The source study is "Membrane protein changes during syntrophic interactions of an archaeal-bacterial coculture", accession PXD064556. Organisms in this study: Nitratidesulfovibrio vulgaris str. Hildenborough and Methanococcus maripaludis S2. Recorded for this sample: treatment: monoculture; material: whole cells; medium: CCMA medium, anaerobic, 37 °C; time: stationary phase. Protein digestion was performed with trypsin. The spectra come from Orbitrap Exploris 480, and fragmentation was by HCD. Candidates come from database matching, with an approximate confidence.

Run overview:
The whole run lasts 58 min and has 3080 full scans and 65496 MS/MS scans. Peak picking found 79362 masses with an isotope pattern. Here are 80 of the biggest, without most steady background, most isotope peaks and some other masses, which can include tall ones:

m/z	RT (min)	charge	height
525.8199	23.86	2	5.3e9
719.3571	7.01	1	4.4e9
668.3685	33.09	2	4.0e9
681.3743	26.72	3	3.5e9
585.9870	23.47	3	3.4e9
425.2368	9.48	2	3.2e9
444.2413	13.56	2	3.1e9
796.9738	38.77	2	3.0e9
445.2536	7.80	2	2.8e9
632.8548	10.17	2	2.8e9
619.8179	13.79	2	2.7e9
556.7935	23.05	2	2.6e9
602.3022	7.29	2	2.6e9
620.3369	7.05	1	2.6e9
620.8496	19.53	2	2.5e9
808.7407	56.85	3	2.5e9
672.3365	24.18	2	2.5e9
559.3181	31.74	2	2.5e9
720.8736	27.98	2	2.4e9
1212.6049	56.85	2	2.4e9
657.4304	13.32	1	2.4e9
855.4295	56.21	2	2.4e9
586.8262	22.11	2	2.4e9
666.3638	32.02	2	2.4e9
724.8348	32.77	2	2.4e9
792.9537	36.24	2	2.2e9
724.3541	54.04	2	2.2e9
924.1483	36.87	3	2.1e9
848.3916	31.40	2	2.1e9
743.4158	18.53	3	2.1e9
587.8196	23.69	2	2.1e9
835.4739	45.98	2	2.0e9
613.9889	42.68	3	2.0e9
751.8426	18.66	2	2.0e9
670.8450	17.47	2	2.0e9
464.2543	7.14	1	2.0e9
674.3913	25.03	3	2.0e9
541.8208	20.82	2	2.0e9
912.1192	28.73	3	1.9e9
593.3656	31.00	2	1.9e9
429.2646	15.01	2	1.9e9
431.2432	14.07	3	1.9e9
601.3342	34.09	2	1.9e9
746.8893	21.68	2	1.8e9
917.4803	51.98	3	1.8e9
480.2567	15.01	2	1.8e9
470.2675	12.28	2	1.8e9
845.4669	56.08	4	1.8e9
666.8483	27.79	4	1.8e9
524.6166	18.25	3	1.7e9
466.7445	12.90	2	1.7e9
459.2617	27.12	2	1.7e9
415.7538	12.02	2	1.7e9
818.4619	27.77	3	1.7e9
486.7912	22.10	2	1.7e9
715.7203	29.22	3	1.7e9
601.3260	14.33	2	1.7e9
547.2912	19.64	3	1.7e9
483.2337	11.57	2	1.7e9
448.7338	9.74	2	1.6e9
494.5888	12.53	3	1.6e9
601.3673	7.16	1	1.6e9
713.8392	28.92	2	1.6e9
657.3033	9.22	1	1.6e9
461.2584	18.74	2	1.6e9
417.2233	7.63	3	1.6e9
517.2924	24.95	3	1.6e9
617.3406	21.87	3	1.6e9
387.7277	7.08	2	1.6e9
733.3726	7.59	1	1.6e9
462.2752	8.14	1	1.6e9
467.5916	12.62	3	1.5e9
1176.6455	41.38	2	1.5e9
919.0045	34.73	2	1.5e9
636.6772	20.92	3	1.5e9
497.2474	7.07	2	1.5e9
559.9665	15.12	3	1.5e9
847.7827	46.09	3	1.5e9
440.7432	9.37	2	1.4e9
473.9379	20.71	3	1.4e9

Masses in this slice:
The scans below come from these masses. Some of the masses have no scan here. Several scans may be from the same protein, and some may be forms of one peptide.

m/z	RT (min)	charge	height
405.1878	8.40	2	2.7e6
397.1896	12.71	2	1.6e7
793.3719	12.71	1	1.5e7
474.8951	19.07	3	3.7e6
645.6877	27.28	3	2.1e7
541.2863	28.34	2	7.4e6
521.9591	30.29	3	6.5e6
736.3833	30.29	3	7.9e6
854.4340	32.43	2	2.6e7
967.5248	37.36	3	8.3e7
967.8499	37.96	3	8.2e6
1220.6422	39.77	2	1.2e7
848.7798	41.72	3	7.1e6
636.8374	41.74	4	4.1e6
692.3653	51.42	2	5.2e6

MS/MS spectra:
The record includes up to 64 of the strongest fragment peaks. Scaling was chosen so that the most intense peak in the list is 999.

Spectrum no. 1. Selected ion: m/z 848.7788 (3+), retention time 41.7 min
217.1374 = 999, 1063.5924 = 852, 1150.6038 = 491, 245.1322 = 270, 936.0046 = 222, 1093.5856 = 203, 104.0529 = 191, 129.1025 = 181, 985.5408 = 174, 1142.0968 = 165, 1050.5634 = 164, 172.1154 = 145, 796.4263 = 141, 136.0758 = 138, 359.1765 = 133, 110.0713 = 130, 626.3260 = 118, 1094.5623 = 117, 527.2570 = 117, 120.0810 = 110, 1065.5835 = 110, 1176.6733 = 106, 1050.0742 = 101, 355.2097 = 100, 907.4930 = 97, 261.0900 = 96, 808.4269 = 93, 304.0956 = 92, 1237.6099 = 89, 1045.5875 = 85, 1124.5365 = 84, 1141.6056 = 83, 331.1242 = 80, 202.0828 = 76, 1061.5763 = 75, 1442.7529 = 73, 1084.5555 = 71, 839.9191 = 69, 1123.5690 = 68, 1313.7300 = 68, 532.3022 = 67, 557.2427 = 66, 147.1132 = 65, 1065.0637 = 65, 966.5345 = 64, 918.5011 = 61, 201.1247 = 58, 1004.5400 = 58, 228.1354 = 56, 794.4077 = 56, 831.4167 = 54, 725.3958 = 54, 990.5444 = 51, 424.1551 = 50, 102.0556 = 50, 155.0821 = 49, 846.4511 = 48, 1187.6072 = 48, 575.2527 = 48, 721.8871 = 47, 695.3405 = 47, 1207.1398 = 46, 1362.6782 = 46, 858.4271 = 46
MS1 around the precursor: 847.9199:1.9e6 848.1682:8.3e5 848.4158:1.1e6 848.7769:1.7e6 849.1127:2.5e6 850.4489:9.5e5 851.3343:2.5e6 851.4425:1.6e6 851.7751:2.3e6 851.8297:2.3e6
Fragment ions: 147.1132 is y1; 355.2097 is y3; 527.2570 is y5; 626.3260 is y6; 725.3958 is y7; 796.4263 is y8; 966.5345 is y10; 1063.5924 is y11; 532.3022 is y11++; 1176.6733 is y12; 1313.7300 is y13; 721.8871 is y14++; 936.0046 is y18++; 985.5408 is y19++; 1050.0742 is y20++; 1093.5856 is y21++; 1150.6038 is y22++; 1207.1398 is y23++; 245.1322 is b2; 359.1765 is b3; 575.2527 is b5; 129.1025 is y1-H2O; 201.1247 is y2-NH3; 1045.5875 is y11-H2O; 1141.6056 is y22-H2O++; 1142.0968 is y22-NH3++; 557.2427 is b5-H2O; 217.1374 is a2; 155.0821 is internal PG; 202.0828 is internal NS; 228.1354 is internal IN; 331.1242 is internal NSE; 102.0556 is imm(E); 104.0529 is imm(M); 110.0713 is imm(H)
Peptide call: MINSEVTDLVEHLPGIAVVGDHAK - 99%
Source protein: Phosphoesterase, RecJ-like:RNA binding S1:OB-fold nucleic acid binding domain Related protein (MMP1314, Q6LXN5)

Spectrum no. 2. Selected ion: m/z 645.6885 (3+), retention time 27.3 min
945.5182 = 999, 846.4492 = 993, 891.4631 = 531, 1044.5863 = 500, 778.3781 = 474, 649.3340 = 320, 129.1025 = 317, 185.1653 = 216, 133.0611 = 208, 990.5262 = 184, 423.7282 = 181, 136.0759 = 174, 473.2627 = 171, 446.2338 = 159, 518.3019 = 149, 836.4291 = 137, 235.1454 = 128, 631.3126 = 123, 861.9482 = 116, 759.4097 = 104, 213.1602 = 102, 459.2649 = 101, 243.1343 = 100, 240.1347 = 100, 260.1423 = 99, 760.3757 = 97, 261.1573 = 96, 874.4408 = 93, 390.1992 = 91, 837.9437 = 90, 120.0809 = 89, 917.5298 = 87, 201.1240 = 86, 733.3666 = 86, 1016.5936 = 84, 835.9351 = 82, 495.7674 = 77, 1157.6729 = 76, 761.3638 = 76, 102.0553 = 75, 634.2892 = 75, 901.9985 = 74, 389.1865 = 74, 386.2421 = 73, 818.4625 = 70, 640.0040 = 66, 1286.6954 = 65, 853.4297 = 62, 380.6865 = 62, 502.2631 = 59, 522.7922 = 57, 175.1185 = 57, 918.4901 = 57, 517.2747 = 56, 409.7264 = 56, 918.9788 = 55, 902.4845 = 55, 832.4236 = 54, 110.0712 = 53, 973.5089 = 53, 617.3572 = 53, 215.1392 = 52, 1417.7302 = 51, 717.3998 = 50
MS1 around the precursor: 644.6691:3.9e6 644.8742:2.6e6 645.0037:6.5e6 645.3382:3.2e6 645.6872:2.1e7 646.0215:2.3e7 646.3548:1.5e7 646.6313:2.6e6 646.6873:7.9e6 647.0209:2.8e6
Fragment ions: 133.0611 is y1; 261.1573 is y2; 390.1992 is y3; 649.3340 is y5; 778.3781 is y6; 891.4631 is y7; 446.2338 is y7++; 990.5262 is y8; 495.7674 is y8++; 861.9482 is y14++; 918.4901 is y15++; 213.1602 is b2; 717.3998 is b6; 846.4492 is b7; 423.7282 is b7++; 945.5182 is b8; 473.2627 is b8++; 1044.5863 is b9; 522.7922 is b9++; 1157.6729 is b10; 837.9437 is b14++; 901.9985 is b15++; 380.6865 is y6-H2O++; 874.4408 is y7-NH3; 973.5089 is y8-NH3; 853.4297 is y14-NH3++; 185.1653 is a2; 1016.5936 is a9; 640.0040 is prec-NH3+++; 215.1392 is internal LE-CO; 243.1343 is internal LE; 260.1423 is internal MK; 386.2421 is internal KEK; 389.1865 is internal EMK; 102.0553 is imm(E); 120.0809 is imm(F)
Peptide call: VINRFSEVVLEMKEKN - 99%
Source protein: Phosphoesterase, RecJ-like:RNA binding S1:OB-fold nucleic acid binding domain Related protein (MMP1314, Q6LXN5)

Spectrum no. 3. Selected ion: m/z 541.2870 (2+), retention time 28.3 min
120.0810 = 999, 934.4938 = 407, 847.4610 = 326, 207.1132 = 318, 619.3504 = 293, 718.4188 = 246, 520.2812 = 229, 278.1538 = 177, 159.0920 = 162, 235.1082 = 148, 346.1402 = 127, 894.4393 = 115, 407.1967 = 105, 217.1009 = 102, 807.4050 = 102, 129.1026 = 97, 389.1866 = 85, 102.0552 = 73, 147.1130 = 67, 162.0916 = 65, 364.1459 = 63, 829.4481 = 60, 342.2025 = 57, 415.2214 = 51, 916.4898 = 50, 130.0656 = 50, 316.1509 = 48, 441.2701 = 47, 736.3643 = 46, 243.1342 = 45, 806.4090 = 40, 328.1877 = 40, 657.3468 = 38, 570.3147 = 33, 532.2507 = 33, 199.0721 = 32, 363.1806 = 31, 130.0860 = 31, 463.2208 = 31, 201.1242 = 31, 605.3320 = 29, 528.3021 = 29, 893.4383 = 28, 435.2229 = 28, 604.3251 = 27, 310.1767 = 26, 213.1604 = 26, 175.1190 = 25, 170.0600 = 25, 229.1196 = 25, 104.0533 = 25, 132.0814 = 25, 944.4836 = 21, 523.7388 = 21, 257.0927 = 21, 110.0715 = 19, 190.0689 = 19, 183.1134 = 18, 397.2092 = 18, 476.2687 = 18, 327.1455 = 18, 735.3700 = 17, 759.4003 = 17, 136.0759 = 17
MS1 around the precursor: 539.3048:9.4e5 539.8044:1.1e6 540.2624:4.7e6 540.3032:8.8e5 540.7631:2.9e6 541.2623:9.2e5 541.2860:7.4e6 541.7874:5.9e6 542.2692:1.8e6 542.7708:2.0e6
Fragment ions: 147.1130 is y1; 278.1538 is y2; 407.1967 is y3; 520.2812 is y4; 619.3504 is y5; 310.1767 is y5++; 718.4188 is y6; 847.4610 is y7; 934.4938 is y8; 235.1082 is b2; 463.2208 is b4; 129.1026 is y1-H2O; 130.0860 is y1-NH3; 389.1866 is y3-H2O; 829.4481 is y7-H2O; 916.4898 is y8-H2O; 346.1402 is b3-H2O; 207.1132 is a2; 435.2229 is a4; 201.1242 is internal EV-CO; 213.1604 is internal VL; 229.1196 is internal EV; 243.1342 is internal LE; 316.1509 is internal SEV; 328.1877 is internal EVV; 342.2025 is internal VLE; 415.2214 is internal SEVV; 441.2701 is internal EVVL; 102.0552 is imm(E); 104.0533 is imm(M); 120.0810 is imm(F)
Peptide call: FSEVVLEMK - 99%
Source protein: Phosphoesterase, RecJ-like:RNA binding S1:OB-fold nucleic acid binding domain Related protein (MMP1314, Q6LXN5)

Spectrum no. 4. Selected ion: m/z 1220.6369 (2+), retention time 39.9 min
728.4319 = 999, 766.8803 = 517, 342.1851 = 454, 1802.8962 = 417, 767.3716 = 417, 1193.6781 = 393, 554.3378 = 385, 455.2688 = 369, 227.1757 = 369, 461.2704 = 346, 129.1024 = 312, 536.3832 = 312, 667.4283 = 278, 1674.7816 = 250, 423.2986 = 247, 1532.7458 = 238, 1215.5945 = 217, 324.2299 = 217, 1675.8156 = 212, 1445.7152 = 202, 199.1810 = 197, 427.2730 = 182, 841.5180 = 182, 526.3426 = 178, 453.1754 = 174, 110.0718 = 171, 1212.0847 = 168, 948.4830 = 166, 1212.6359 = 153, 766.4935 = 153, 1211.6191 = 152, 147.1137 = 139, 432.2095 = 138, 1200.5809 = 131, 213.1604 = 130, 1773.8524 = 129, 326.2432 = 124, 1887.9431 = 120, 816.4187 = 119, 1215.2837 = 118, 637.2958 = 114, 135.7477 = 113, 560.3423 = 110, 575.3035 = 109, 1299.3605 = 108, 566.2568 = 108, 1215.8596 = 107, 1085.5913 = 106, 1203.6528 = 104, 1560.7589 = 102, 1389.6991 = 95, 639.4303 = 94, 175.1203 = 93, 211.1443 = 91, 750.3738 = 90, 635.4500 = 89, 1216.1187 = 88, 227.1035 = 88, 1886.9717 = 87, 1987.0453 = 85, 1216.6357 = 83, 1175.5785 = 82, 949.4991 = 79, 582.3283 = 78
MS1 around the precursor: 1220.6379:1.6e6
Fragment ions: 147.1137 is y1; 461.2704 is y4; 560.3423 is y5; 728.4319 is y7; 841.5180 is y8; 1085.5913 is y10; 1445.7152 is y14; 1674.7816 is y16; 1773.8524 is y17; 342.1851 is b3; 455.2688 is b4; 554.3378 is b5; 667.4283 is b6; 766.4935 is b7; 129.1024 is y1-H2O; 427.2730 is a4; 526.3426 is a5; 639.4303 is a6; 1211.6191 is prec-H2O++; 324.2299 is internal PLI; 326.2432 is internal LIV; 423.2986 is internal PLIV; 536.3832 is internal PLIVL; 582.3283 is internal PAVSQV; 635.4500 is internal PLIVLV
Peptide call: MPLIVLVDNGSTDEDIPAVSQVK - 99%
Source protein: Phosphoesterase, RecJ-like:RNA binding S1:OB-fold nucleic acid binding domain Related protein (MMP1314, Q6LXN5)

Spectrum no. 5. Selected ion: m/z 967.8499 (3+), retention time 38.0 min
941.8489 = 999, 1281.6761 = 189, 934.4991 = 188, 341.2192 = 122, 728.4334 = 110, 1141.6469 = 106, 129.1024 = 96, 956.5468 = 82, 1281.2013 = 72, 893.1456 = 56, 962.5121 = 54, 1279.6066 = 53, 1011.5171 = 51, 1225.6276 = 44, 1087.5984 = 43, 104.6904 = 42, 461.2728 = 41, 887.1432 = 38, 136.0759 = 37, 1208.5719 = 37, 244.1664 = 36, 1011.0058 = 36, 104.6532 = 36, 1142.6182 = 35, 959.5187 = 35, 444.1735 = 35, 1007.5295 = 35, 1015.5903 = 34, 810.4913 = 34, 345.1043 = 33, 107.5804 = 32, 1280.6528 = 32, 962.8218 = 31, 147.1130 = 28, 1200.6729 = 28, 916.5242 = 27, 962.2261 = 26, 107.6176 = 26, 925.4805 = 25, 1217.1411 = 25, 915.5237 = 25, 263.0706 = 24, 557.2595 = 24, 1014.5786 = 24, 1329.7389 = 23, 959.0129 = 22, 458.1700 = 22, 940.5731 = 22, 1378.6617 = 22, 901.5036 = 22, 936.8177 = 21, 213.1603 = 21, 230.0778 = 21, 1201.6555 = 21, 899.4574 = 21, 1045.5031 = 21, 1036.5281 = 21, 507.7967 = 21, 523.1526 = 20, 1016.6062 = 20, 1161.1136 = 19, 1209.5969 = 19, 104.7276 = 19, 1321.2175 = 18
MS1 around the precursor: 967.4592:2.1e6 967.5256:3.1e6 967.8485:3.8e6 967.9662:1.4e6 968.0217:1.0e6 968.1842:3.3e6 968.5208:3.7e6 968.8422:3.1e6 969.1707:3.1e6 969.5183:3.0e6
Fragment ions: 147.1130 is y1; 461.2728 is y4; 728.4334 is y7; 956.5468 is y9; 915.5237 is b8; 1014.5786 is b9; 507.7967 is b9++; 129.1024 is y1-H2O; 899.4574 is b17-H2O++; 916.5242 is b8 iso1; 1015.5903 is b9 iso1
Peptide call: FGQKMPLIVLVDNGSTDEDIPAVSQVK picked at isotope +1 - 50%; FGQKMPLIVLVDN[Deamidated]GSTDEDIPAVSQVK - 5%; anything else - 45%
Either deamidation, or the instrument picked a heavier isotope.
Source protein: Phosphoesterase, RecJ-like:RNA binding S1:OB-fold nucleic acid binding domain Related protein (MMP1314, Q6LXN5), if the peptide is right

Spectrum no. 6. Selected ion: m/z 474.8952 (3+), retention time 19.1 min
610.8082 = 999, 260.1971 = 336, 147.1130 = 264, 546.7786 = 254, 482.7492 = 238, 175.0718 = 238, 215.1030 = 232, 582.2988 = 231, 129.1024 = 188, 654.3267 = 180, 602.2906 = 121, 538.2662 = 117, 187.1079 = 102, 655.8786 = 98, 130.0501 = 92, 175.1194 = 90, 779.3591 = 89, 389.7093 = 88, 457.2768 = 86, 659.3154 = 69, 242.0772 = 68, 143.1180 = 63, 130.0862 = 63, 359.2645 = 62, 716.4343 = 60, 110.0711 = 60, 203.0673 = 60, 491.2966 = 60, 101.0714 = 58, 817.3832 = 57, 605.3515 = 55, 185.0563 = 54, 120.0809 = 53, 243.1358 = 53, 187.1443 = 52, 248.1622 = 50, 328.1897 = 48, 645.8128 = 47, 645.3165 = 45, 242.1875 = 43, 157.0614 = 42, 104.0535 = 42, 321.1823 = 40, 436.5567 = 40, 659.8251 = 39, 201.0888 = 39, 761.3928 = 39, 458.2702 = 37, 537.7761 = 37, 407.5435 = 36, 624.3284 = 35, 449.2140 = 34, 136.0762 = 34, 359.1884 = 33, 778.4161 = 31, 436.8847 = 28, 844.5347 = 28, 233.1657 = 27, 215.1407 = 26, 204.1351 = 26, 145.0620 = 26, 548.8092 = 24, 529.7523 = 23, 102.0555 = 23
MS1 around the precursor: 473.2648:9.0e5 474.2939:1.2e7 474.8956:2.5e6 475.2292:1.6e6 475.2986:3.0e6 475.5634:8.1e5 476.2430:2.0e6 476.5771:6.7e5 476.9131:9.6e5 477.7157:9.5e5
Fragment ions: 175.1194 is y1; 321.1823 is y4++; 778.4161 is y5; 389.7093 is y5++; 482.7492 is y6++; 546.7786 is y7++; 582.2988 is y8++; 610.8082 is y9++; 407.5435 is y9+++; 654.3267 is y10++; 203.0673 is b2; 624.3284 is y4-NH3; 761.3928 is y5-NH3; 538.2662 is y7-NH3++; 602.2906 is y9-NH3++; 645.3165 is y10-H2O++; 645.8128 is y10-NH3++; 185.0563 is b2-H2O; 242.0772 is b3-H2O; 175.0718 is a2; 145.0620 is internal SG; 101.0714 is imm(Q); 110.0711 is imm(H); 120.0809 is imm(F); 136.0762 is imm(Y)
Peptide call: DSGAQWHYFRR - 99%
Source protein: Phosphoesterase, RecJ-like:RNA binding S1:OB-fold nucleic acid binding domain Related protein (MMP1314, Q6LXN5)

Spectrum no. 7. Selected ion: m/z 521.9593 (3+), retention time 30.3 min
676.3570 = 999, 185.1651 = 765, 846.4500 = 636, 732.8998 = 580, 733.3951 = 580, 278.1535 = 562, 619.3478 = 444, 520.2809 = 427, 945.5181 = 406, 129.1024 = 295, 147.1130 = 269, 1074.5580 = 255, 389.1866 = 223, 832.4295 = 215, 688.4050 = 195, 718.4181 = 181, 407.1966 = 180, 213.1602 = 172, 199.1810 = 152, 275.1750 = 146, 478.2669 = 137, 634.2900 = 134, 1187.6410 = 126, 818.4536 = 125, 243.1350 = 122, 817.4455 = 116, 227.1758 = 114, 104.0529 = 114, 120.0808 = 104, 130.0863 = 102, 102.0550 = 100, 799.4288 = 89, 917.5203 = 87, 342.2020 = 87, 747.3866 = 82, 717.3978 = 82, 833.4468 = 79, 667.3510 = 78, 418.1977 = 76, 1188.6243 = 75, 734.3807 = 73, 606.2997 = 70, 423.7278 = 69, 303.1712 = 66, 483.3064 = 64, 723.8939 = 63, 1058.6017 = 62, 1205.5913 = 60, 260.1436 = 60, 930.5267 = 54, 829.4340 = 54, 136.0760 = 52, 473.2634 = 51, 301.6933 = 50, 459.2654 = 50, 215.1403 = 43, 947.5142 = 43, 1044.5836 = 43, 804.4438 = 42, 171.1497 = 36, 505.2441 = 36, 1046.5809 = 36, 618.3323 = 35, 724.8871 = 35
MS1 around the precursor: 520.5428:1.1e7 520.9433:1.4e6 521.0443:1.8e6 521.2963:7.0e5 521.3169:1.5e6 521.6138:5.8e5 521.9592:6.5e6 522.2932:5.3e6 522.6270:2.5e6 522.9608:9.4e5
Compared with scan 2, this peptide measures about 371.19 Da lighter. Shared peaks include scan 2's b2, b7, b7++, b8, b8++ and b9. Moved by the same mass, divided by the ion's charge: that scan's y5 to 278.1535 (y2 here), y6 to 407.1966 (y3 here), y7 to 520.2809 (y4 here), y8 to 619.3478 (y5 here), y14++ to 676.3570 (y11++ here).
Fragment ions: 147.1130 is y1; 278.1535 is y2; 407.1966 is y3; 520.2809 is y4; 619.3478 is y5; 718.4181 is y6; 676.3570 is y11++; 732.8998 is y12++; 213.1602 is b2; 483.3064 is b4; 846.4500 is b7; 423.7278 is b7++; 945.5181 is b8; 473.2634 is b8++; 1044.5836 is b9; 129.1024 is y1-H2O; 130.0863 is y1-NH3; 260.1436 is y2-H2O; 389.1866 is y3-H2O; 667.3510 is y11-H2O++; 723.8939 is y12-H2O++; 185.1651 is a2; 818.4536 is a7; 917.5203 is a8; 215.1403 is internal LE-CO; 243.1350 is internal LE; 342.2020 is internal VLE; 102.0550 is imm(E); 104.0529 is imm(M); 120.0808 is imm(F); 733.3951 is y12++ iso1
Peptide call: VINRFSEVVLEMK - 99%
Source protein: Phosphoesterase, RecJ-like:RNA binding S1:OB-fold nucleic acid binding domain Related protein (MMP1314, Q6LXN5)
Further peaks fit a co-eluting peptide: ILEPLPSFK/2 at m/z 522.31, with 227.1758 is b2; 478.2669 is y4; 688.4050 is y6; 817.4455 is y7; 930.5267 is y8

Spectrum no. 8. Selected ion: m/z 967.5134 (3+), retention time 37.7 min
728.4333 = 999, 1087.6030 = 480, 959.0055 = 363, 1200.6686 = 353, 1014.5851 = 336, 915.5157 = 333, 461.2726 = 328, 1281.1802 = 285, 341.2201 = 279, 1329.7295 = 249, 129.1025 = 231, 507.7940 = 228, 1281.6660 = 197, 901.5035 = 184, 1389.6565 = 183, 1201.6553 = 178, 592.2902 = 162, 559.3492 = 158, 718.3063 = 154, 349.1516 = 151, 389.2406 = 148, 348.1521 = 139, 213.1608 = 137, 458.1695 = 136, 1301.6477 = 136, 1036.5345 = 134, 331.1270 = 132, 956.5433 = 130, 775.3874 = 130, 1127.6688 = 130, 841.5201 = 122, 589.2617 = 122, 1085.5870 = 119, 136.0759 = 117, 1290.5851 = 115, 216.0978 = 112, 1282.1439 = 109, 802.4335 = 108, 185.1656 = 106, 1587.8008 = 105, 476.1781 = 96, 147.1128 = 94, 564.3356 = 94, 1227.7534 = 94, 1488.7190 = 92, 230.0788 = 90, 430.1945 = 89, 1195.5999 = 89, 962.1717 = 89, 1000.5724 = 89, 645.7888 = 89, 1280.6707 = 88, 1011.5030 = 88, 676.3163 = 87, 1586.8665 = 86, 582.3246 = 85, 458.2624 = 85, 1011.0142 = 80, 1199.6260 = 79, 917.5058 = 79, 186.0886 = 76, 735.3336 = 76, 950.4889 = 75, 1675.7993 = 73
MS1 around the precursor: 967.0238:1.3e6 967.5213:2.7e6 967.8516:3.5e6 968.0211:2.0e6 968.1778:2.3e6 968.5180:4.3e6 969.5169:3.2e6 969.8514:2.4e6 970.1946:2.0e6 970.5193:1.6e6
Relative to scan 4, the neutral mass is about 460.26 Da heavier. Shared peaks include scan 4's y1, y4, y7, y8 and y10. Moved by the same mass: scan 4's b3 to 802.4335 (b7 here), b4 to 915.5157 (b8 here), b5 to 1014.5851 (b9 here), b6 to 1127.6688 (b10 here).
Fragment ions: 147.1128 is y1; 461.2726 is y4; 728.4333 is y7; 841.5201 is y8; 956.5433 is y9; 1085.5870 is y10; 1301.6477 is y12; 592.2902 is b5; 802.4335 is b7; 915.5157 is b8; 458.2624 is b8++; 1014.5851 is b9; 507.7940 is b9++; 1127.6688 is b10; 564.3356 is b10++; 129.1025 is y1-H2O; 582.3246 is internal PAVSQV
Peptide call: FGQKMPLIVLVDNGSTDEDIPAVSQVK - 90%
Source protein: Phosphoesterase, RecJ-like:RNA binding S1:OB-fold nucleic acid binding domain Related protein (MMP1314, Q6LXN5)

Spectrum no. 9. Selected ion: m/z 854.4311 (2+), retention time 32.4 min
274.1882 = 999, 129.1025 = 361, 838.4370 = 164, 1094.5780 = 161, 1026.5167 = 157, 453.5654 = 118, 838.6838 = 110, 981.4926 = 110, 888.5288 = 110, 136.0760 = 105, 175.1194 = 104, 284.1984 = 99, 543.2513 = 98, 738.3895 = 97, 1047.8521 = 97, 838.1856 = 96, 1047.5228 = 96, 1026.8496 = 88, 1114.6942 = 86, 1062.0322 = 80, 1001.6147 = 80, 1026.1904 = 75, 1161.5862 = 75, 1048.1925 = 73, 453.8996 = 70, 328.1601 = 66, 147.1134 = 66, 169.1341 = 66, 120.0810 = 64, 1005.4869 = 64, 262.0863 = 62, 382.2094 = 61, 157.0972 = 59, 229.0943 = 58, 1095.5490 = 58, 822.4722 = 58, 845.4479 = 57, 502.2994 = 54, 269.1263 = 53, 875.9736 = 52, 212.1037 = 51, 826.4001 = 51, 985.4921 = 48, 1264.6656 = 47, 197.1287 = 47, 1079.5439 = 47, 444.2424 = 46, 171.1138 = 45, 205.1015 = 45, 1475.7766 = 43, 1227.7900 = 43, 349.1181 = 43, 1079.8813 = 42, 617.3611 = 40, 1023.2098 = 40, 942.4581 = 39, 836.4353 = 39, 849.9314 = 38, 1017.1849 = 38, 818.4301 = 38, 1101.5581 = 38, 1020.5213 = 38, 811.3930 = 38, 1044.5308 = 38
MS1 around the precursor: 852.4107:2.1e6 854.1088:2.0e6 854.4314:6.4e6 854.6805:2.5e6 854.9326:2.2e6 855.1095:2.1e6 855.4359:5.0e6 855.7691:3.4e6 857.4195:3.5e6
Fragment ions: 147.1134 is y1; 818.4301 is y7; 981.4926 is y8; 1094.5780 is y9; 1475.7766 is y13; 738.3895 is y13++; 129.1025 is y1-H2O; 205.1015 is a2; 136.0760 is imm(Y)
Peptide call: TMPNGIIYNTLDVEK - 85%; anything else - 15%
Source protein: Phosphoesterase, RecJ-like:RNA binding S1:OB-fold nucleic acid binding domain Related protein (MMP1314, Q6LXN5)

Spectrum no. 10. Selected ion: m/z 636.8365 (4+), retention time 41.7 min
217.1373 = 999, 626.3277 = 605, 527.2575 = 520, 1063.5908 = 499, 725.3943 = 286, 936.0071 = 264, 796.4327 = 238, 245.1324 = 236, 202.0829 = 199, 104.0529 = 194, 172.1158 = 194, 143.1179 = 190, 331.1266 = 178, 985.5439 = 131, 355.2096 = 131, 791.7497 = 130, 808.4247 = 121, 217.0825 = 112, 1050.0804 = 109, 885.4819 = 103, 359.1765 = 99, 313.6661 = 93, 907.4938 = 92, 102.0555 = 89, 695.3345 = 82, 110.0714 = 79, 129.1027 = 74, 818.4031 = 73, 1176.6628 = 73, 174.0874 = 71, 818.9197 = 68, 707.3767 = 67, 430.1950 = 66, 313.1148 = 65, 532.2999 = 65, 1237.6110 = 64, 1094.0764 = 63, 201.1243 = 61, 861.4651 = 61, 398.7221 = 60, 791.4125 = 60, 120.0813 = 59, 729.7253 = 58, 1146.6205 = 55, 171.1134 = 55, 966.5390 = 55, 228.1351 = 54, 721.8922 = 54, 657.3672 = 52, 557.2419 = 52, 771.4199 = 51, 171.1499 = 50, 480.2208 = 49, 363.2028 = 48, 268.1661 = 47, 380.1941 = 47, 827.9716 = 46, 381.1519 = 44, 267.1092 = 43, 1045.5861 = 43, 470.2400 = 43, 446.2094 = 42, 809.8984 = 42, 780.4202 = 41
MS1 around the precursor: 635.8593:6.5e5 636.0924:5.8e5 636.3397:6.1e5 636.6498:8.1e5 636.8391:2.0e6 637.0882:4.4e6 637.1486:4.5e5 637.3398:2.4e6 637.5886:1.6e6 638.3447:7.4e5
Same neutral mass as scan 1, at another charge and at about the same time. Recurring here: that scan's y8, y10, y11, y11++, y12, y14++, y18++ and y19++.
Fragment ions: 355.2096 is y3; 470.2400 is y4; 527.2575 is y5; 626.3277 is y6; 313.6661 is y6++; 725.3943 is y7; 363.2028 is y7++; 796.4327 is y8; 398.7221 is y8++; 966.5390 is y10; 1063.5908 is y11; 532.2999 is y11++; 1176.6628 is y12; 657.3672 is y13++; 721.8922 is y14++; 771.4199 is y15++; 827.9716 is y16++; 885.4819 is y17++; 936.0071 is y18++; 985.5439 is y19++; 245.1324 is b2; 359.1765 is b3; 446.2094 is b4; 818.4031 is b15++; 129.1027 is y1-H2O; 201.1243 is y2-NH3; 707.3767 is y7-H2O; 1045.5861 is y11-H2O; 557.2419 is b5-H2O; 809.8984 is b15-NH3++; 217.1373 is a2; 143.1179 is internal GI-CO; 171.1134 is internal GI; 174.0874 is internal NS-CO; 202.0829 is internal NS; 217.0825 is internal SE; 228.1351 is internal IN; 267.1092 is internal EH; 268.1661 is internal LPG; 313.1148 is internal NSE-H2O; 331.1266 is internal NSE; 380.1941 is internal EHL; 381.1519 is internal GDHA; 430.1950 is internal NSEV; 102.0555 is imm(E); 104.0529 is imm(M); 110.0714 is imm(H)
Peptide call: MINSEVTDLVEHLPGIAVVGDHAK - 99%
Source protein: Phosphoesterase, RecJ-like:RNA binding S1:OB-fold nucleic acid binding domain Related protein (MMP1314, Q6LXN5)

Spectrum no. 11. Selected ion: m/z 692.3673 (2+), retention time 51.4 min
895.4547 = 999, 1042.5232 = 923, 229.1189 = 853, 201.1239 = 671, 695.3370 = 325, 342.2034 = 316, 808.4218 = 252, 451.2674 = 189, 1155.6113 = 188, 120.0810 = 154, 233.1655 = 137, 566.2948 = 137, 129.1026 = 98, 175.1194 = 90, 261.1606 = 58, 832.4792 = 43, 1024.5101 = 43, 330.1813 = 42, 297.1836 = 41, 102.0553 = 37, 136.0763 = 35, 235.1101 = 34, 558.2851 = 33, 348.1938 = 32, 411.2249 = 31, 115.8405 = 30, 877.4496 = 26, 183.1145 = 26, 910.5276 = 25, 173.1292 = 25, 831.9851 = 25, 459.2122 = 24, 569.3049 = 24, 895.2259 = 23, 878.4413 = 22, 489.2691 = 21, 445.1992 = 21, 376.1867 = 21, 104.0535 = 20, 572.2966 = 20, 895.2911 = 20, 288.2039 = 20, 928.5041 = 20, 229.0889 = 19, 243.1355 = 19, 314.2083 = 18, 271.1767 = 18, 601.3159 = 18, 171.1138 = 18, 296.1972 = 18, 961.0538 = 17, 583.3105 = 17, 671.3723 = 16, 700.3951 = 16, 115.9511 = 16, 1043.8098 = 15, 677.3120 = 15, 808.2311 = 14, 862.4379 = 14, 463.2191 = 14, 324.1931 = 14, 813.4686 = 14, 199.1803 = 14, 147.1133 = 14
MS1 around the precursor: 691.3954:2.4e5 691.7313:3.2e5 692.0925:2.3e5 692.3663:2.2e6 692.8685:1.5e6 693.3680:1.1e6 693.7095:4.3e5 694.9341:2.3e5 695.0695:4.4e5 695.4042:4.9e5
Fragment ions: 175.1194 is y1; 288.2039 is y2; 451.2674 is y3; 566.2948 is y4; 695.3370 is y5; 808.4218 is y6; 895.4547 is y7; 1042.5232 is y8; 1155.6113 is y9; 229.1189 is b2; 342.2034 is b3; 489.2691 is b4; 271.1767 is y2-NH3; 877.4496 is y7-H2O; 1024.5101 is y8-H2O; 569.3049 is y9-H2O++; 324.1931 is b3-H2O; 671.3723 is b6-H2O; 201.1239 is a2; 314.2083 is a3; 233.1655 is internal LF-CO; 235.1101 is internal FS; 243.1355 is internal IE; 261.1606 is internal LF; 330.1813 is internal LFS-H2O; 348.1938 is internal LFS; 102.0553 is imm(E); 120.0810 is imm(F); 136.0763 is imm(Y)
Peptide call: DLLFSIEDYLR - 99%
Source protein: Phosphoesterase, RecJ-like:RNA binding S1:OB-fold nucleic acid binding domain Related protein (MMP1314, Q6LXN5)

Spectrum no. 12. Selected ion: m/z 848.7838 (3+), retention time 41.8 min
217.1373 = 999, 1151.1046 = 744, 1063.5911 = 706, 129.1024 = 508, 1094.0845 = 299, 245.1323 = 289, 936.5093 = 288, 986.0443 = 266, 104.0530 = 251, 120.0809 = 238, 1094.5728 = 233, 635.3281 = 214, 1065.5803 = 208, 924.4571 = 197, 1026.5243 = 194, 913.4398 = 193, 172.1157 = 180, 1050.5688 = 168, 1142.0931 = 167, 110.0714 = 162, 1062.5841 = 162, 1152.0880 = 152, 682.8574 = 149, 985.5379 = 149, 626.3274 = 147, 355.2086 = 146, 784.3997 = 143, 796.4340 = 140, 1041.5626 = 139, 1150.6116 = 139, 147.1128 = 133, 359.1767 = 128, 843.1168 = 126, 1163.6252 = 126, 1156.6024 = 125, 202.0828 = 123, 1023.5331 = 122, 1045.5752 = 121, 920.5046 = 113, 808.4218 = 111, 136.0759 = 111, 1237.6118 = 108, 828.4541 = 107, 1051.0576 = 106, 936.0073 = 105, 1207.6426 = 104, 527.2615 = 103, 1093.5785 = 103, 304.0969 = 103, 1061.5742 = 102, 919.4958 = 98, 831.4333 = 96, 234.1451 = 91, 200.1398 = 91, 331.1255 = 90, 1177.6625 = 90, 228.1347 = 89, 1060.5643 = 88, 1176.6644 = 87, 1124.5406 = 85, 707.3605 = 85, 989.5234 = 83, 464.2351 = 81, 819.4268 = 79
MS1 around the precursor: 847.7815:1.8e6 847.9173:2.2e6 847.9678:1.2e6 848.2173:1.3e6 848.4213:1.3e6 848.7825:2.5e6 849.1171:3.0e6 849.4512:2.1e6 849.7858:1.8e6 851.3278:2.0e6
Same neutral mass as scan 10, in a different charge state and at about the same time. Shared peaks include that scan's y3, y5, y6, y8, y11, y12, y18++ and y19++.
Fragment ions: 147.1128 is y1; 355.2086 is y3; 527.2615 is y5; 626.3274 is y6; 796.4340 is y8; 1063.5911 is y11; 1176.6644 is y12; 936.0073 is y18++; 985.5379 is y19++; 1093.5785 is y21++; 1150.6116 is y22++; 245.1323 is b2; 359.1767 is b3; 129.1024 is y1-H2O; 200.1398 is y2-H2O; 1045.5752 is y11-H2O; 1041.5626 is y20-NH3++; 1142.0931 is y22-NH3++; 217.1373 is a2; 331.1255 is internal NSE; 104.0530 is imm(M); 110.0714 is imm(H); 986.0443 is y19++ iso1; 1177.6625 is y12 iso1
Peptide call: MINSEVTDLVEHLPGIAVVGDHAK - 90%
Source protein: Phosphoesterase, RecJ-like:RNA binding S1:OB-fold nucleic acid binding domain Related protein (MMP1314, Q6LXN5)
Further peaks fit a co-eluting peptide: RNAEVVDEIKDITELLKDTESK/3 at m/z 849.12, with 234.1451 is y2; 464.2351 is y4; 707.3605 is y6; 784.3997 is b7; 913.4398 is b8; 1026.5243 is b9; 1163.6252 is y10

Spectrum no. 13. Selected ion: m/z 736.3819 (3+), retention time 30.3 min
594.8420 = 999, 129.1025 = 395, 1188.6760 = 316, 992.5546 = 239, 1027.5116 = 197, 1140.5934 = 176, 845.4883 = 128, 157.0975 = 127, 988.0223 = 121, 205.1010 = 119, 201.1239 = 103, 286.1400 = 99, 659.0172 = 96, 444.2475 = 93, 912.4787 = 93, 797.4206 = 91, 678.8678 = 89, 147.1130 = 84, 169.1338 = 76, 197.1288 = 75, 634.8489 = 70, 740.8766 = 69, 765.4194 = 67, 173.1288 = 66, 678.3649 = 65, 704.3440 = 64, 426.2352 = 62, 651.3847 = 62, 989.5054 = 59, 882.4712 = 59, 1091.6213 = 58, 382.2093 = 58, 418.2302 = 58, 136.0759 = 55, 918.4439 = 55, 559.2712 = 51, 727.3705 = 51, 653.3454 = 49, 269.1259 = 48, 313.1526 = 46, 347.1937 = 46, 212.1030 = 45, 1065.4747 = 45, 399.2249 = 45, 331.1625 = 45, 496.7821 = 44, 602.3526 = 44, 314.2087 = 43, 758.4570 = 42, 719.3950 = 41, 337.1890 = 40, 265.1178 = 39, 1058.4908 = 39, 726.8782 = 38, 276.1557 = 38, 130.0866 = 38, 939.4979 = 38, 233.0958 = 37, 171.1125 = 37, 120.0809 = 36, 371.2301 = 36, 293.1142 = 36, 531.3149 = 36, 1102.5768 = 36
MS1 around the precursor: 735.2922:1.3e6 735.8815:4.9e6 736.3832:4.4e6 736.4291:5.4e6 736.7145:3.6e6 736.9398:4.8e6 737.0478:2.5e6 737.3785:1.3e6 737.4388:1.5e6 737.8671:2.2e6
Fragment ions: 147.1130 is y1; 989.5054 is y8; 1102.5768 is y9; 740.8766 is y12++; 797.4206 is y13++; 882.4712 is y15++; 939.4979 is y16++; 988.0223 is y17++; 659.0172 is y17+++; 233.0958 is b2; 129.1025 is y1-H2O; 130.0866 is y1-NH3; 918.4439 is b16-NH3++; 205.1010 is a2; 136.0759 is imm(Y)
Peptide call: TMPNGIIYNTLDVEKYAHK - 90%
Source protein: Phosphoesterase, RecJ-like:RNA binding S1:OB-fold nucleic acid binding domain Related protein (MMP1314, Q6LXN5)
Further peaks fit a co-eluting peptide: DSKLDFYALAAEK/2 at m/z 735.88, with 276.1557 is y2; 331.1625 is b3; 347.1937 is y3; 418.2302 is y4; 444.2475 is b4; 531.3149 is y5; 559.2712 is b5; 602.3526 is y6; 765.4194 is y7; 912.4787 is y8; 1027.5116 is y9; 1140.5934 is y10

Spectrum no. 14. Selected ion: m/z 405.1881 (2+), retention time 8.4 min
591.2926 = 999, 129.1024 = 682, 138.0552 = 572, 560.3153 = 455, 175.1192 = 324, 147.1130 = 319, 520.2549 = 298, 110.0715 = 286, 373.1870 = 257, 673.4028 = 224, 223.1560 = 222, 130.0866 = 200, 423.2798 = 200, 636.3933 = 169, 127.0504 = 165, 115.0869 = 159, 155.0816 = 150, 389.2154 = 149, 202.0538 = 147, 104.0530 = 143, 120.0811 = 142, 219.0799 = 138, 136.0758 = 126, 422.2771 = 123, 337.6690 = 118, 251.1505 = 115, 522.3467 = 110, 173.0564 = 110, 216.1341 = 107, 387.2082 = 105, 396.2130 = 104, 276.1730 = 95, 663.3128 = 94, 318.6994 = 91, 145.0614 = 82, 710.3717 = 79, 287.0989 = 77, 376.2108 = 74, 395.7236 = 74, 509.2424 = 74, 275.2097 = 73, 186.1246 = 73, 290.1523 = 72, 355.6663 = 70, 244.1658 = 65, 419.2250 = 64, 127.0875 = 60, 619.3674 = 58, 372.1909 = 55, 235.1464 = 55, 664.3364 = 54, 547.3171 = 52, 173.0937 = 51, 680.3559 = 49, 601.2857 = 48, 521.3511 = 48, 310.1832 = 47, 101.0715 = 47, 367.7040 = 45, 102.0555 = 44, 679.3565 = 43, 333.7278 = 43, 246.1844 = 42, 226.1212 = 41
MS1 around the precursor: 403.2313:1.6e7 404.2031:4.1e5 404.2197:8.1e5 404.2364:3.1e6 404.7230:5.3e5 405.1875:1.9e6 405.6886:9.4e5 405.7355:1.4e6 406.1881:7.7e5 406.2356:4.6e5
Fragment ions: 175.1192 is y1; 389.2154 is y3; 520.2549 is y4; 591.2926 is y5; 219.0799 is b2; 372.1909 is y3-NH3; 155.0816 is b2-CH4SO; 373.1870 is prec-CH4SO++; 104.0530 is imm(M)
Peptide call: AM[Oxidation]AMVDR - 95%
Source protein: Phosphoesterase, RecJ-like:RNA binding S1:OB-fold nucleic acid binding domain Related protein (MMP1314, Q6LXN5)

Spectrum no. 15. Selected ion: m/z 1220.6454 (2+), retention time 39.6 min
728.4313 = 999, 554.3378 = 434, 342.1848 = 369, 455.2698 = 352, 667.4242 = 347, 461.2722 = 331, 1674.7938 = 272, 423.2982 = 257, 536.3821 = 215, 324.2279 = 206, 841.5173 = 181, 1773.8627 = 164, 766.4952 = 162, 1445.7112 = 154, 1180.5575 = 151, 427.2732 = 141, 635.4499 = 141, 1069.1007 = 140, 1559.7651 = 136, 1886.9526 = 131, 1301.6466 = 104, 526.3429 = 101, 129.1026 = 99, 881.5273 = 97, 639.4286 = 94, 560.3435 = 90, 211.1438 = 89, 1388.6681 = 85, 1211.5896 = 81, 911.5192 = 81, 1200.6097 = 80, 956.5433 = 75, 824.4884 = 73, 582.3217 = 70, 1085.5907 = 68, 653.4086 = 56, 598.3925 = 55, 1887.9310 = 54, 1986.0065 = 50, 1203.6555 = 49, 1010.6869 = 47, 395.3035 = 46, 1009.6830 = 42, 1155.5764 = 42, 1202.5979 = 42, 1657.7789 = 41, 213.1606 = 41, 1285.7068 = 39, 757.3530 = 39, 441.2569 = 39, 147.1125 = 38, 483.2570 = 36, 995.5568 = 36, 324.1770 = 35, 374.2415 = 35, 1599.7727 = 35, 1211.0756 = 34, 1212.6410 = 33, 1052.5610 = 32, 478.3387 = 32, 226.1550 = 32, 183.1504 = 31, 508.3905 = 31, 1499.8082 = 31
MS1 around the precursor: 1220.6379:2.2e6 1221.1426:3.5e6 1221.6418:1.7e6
The same precursor as scan 4 and at about the same time. Shared peaks include that scan's y4, y5, y7, y8, y10, y14, y16 and y17.
Fragment ions: 147.1125 is y1; 374.2415 is y3; 461.2722 is y4; 560.3435 is y5; 728.4313 is y7; 841.5173 is y8; 956.5433 is y9; 1085.5907 is y10; 1200.6097 is y11; 1301.6466 is y12; 1388.6681 is y13; 1445.7112 is y14; 1559.7651 is y15; 1674.7938 is y16; 1773.8627 is y17; 1886.9526 is y18; 1986.0065 is y19; 342.1848 is b3; 455.2698 is b4; 554.3378 is b5; 667.4242 is b6; 766.4952 is b7; 881.5273 is b8; 995.5568 is b9; 1052.5610 is b10; 1599.7727 is b15; 129.1026 is y1-H2O; 824.4884 is y8-NH3; 1657.7789 is y16-NH3; 324.1770 is b3-H2O; 427.2732 is a4; 526.3429 is a5; 639.4286 is a6; 183.1504 is internal PL-CO; 211.1438 is internal PL; 213.1606 is internal IV; 324.2279 is internal PLI; 423.2982 is internal PLIV; 483.2570 is internal PAVSQ; 536.3821 is internal PLIVL; 582.3217 is internal PAVSQV; 635.4499 is internal PLIVLV
Peptide call: MPLIVLVDNGSTDEDIPAVSQVK - 99%
Source protein: Phosphoesterase, RecJ-like:RNA binding S1:OB-fold nucleic acid binding domain Related protein (MMP1314, Q6LXN5)

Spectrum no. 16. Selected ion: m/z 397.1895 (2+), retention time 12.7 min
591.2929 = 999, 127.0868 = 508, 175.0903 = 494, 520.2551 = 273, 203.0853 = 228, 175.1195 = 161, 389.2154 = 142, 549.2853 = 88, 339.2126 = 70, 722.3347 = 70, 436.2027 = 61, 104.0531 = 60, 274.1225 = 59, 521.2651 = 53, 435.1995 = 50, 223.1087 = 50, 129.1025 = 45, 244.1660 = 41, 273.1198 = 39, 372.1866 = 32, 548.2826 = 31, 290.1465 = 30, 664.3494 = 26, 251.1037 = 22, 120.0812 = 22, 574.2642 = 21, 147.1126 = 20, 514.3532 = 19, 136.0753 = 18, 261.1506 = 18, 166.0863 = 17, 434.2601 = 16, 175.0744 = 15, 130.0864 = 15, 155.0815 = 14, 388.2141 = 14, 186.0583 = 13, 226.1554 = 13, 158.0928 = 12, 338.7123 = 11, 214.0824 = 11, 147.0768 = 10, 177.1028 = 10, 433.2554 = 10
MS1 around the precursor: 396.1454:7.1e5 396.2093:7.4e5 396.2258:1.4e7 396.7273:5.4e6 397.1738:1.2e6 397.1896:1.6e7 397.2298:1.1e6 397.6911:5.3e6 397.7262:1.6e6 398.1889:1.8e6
Relative to scan 14, this peptide measures about 16.00 Da lighter. The peaks in common include scan 14's y1, y3, y4 and y5. Shifted by that mass: scan 14's b2 to 203.0853.
Fragment ions: 175.1195 is y1; 290.1465 is y2; 389.2154 is y3; 520.2551 is y4; 591.2929 is y5; 722.3347 is y6; 203.0853 is b2; 274.1225 is b3; 158.0928 is y1-NH3; 273.1198 is y2-NH3; 372.1866 is y3-NH3; 574.2642 is y5-NH3; 175.0903 is a2; 104.0531 is imm(M)
Peptide call: AMAMVDR - 99%
Source protein: Phosphoesterase, RecJ-like:RNA binding S1:OB-fold nucleic acid binding domain Related protein (MMP1314, Q6LXN5)

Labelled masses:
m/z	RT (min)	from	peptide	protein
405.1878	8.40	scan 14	AM[Oxidation]AMVDR	Phosphoesterase, RecJ-like:RNA binding S1:OB-fold nucleic acid binding domain Related protein (Q6LXN5)
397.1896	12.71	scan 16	AMAMVDR	Phosphoesterase, RecJ-like:RNA binding S1:OB-fold nucleic acid binding domain Related protein (Q6LXN5)
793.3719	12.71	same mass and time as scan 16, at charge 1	AMAMVDR	Phosphoesterase, RecJ-like:RNA binding S1:OB-fold nucleic acid binding domain Related protein (Q6LXN5)
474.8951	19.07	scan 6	DSGAQWHYFRR	Phosphoesterase, RecJ-like:RNA binding S1:OB-fold nucleic acid binding domain Related protein (Q6LXN5)
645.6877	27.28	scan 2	VINRFSEVVLEMKEKN	Phosphoesterase, RecJ-like:RNA binding S1:OB-fold nucleic acid binding domain Related protein (Q6LXN5)
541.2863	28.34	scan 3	FSEVVLEMK	Phosphoesterase, RecJ-like:RNA binding S1:OB-fold nucleic acid binding domain Related protein (Q6LXN5)
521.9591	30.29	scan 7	VINRFSEVVLEMK	Phosphoesterase, RecJ-like:RNA binding S1:OB-fold nucleic acid binding domain Related protein (Q6LXN5)
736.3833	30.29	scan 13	TMPNGIIYNTLDVEKYAHK	Phosphoesterase, RecJ-like:RNA binding S1:OB-fold nucleic acid binding domain Related protein (Q6LXN5)
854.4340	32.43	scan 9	TMPNGIIYNTLDVEK	Phosphoesterase, RecJ-like:RNA binding S1:OB-fold nucleic acid binding domain Related protein (Q6LXN5)
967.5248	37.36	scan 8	FGQKMPLIVLVDNGSTDEDIPAVSQVK	Phosphoesterase, RecJ-like:RNA binding S1:OB-fold nucleic acid binding domain Related protein (Q6LXN5)
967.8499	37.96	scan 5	FGQKMPLIVLVDNGSTDEDIPAVSQVK picked at isotope +1 (uncertain)	Phosphoesterase, RecJ-like:RNA binding S1:OB-fold nucleic acid binding domain Related protein (Q6LXN5), if the peptide is right
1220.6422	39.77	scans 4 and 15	MPLIVLVDNGSTDEDIPAVSQVK	Phosphoesterase, RecJ-like:RNA binding S1:OB-fold nucleic acid binding domain Related protein (Q6LXN5)
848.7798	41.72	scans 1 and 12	MINSEVTDLVEHLPGIAVVGDHAK	Phosphoesterase, RecJ-like:RNA binding S1:OB-fold nucleic acid binding domain Related protein (Q6LXN5)
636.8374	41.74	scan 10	MINSEVTDLVEHLPGIAVVGDHAK	Phosphoesterase, RecJ-like:RNA binding S1:OB-fold nucleic acid binding domain Related protein (Q6LXN5)
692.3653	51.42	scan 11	DLLFSIEDYLR	Phosphoesterase, RecJ-like:RNA binding S1:OB-fold nucleic acid binding domain Related protein (Q6LXN5)

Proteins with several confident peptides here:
- Scans 1, 2, 3, 4, 6, 7, 8, 9, 10, 11, 12, 13, 14, 15 and 16: 11 peptides of Phosphoesterase, RecJ-like:RNA binding S1:OB-fold nucleic acid binding domain Related protein (MMP1314, Q6LXN5). These scans cover residues 397-407, 423-460, 515-538, 619-625, 638-656 and 746-761 of its 761 residues. Scan 5 may belong here too.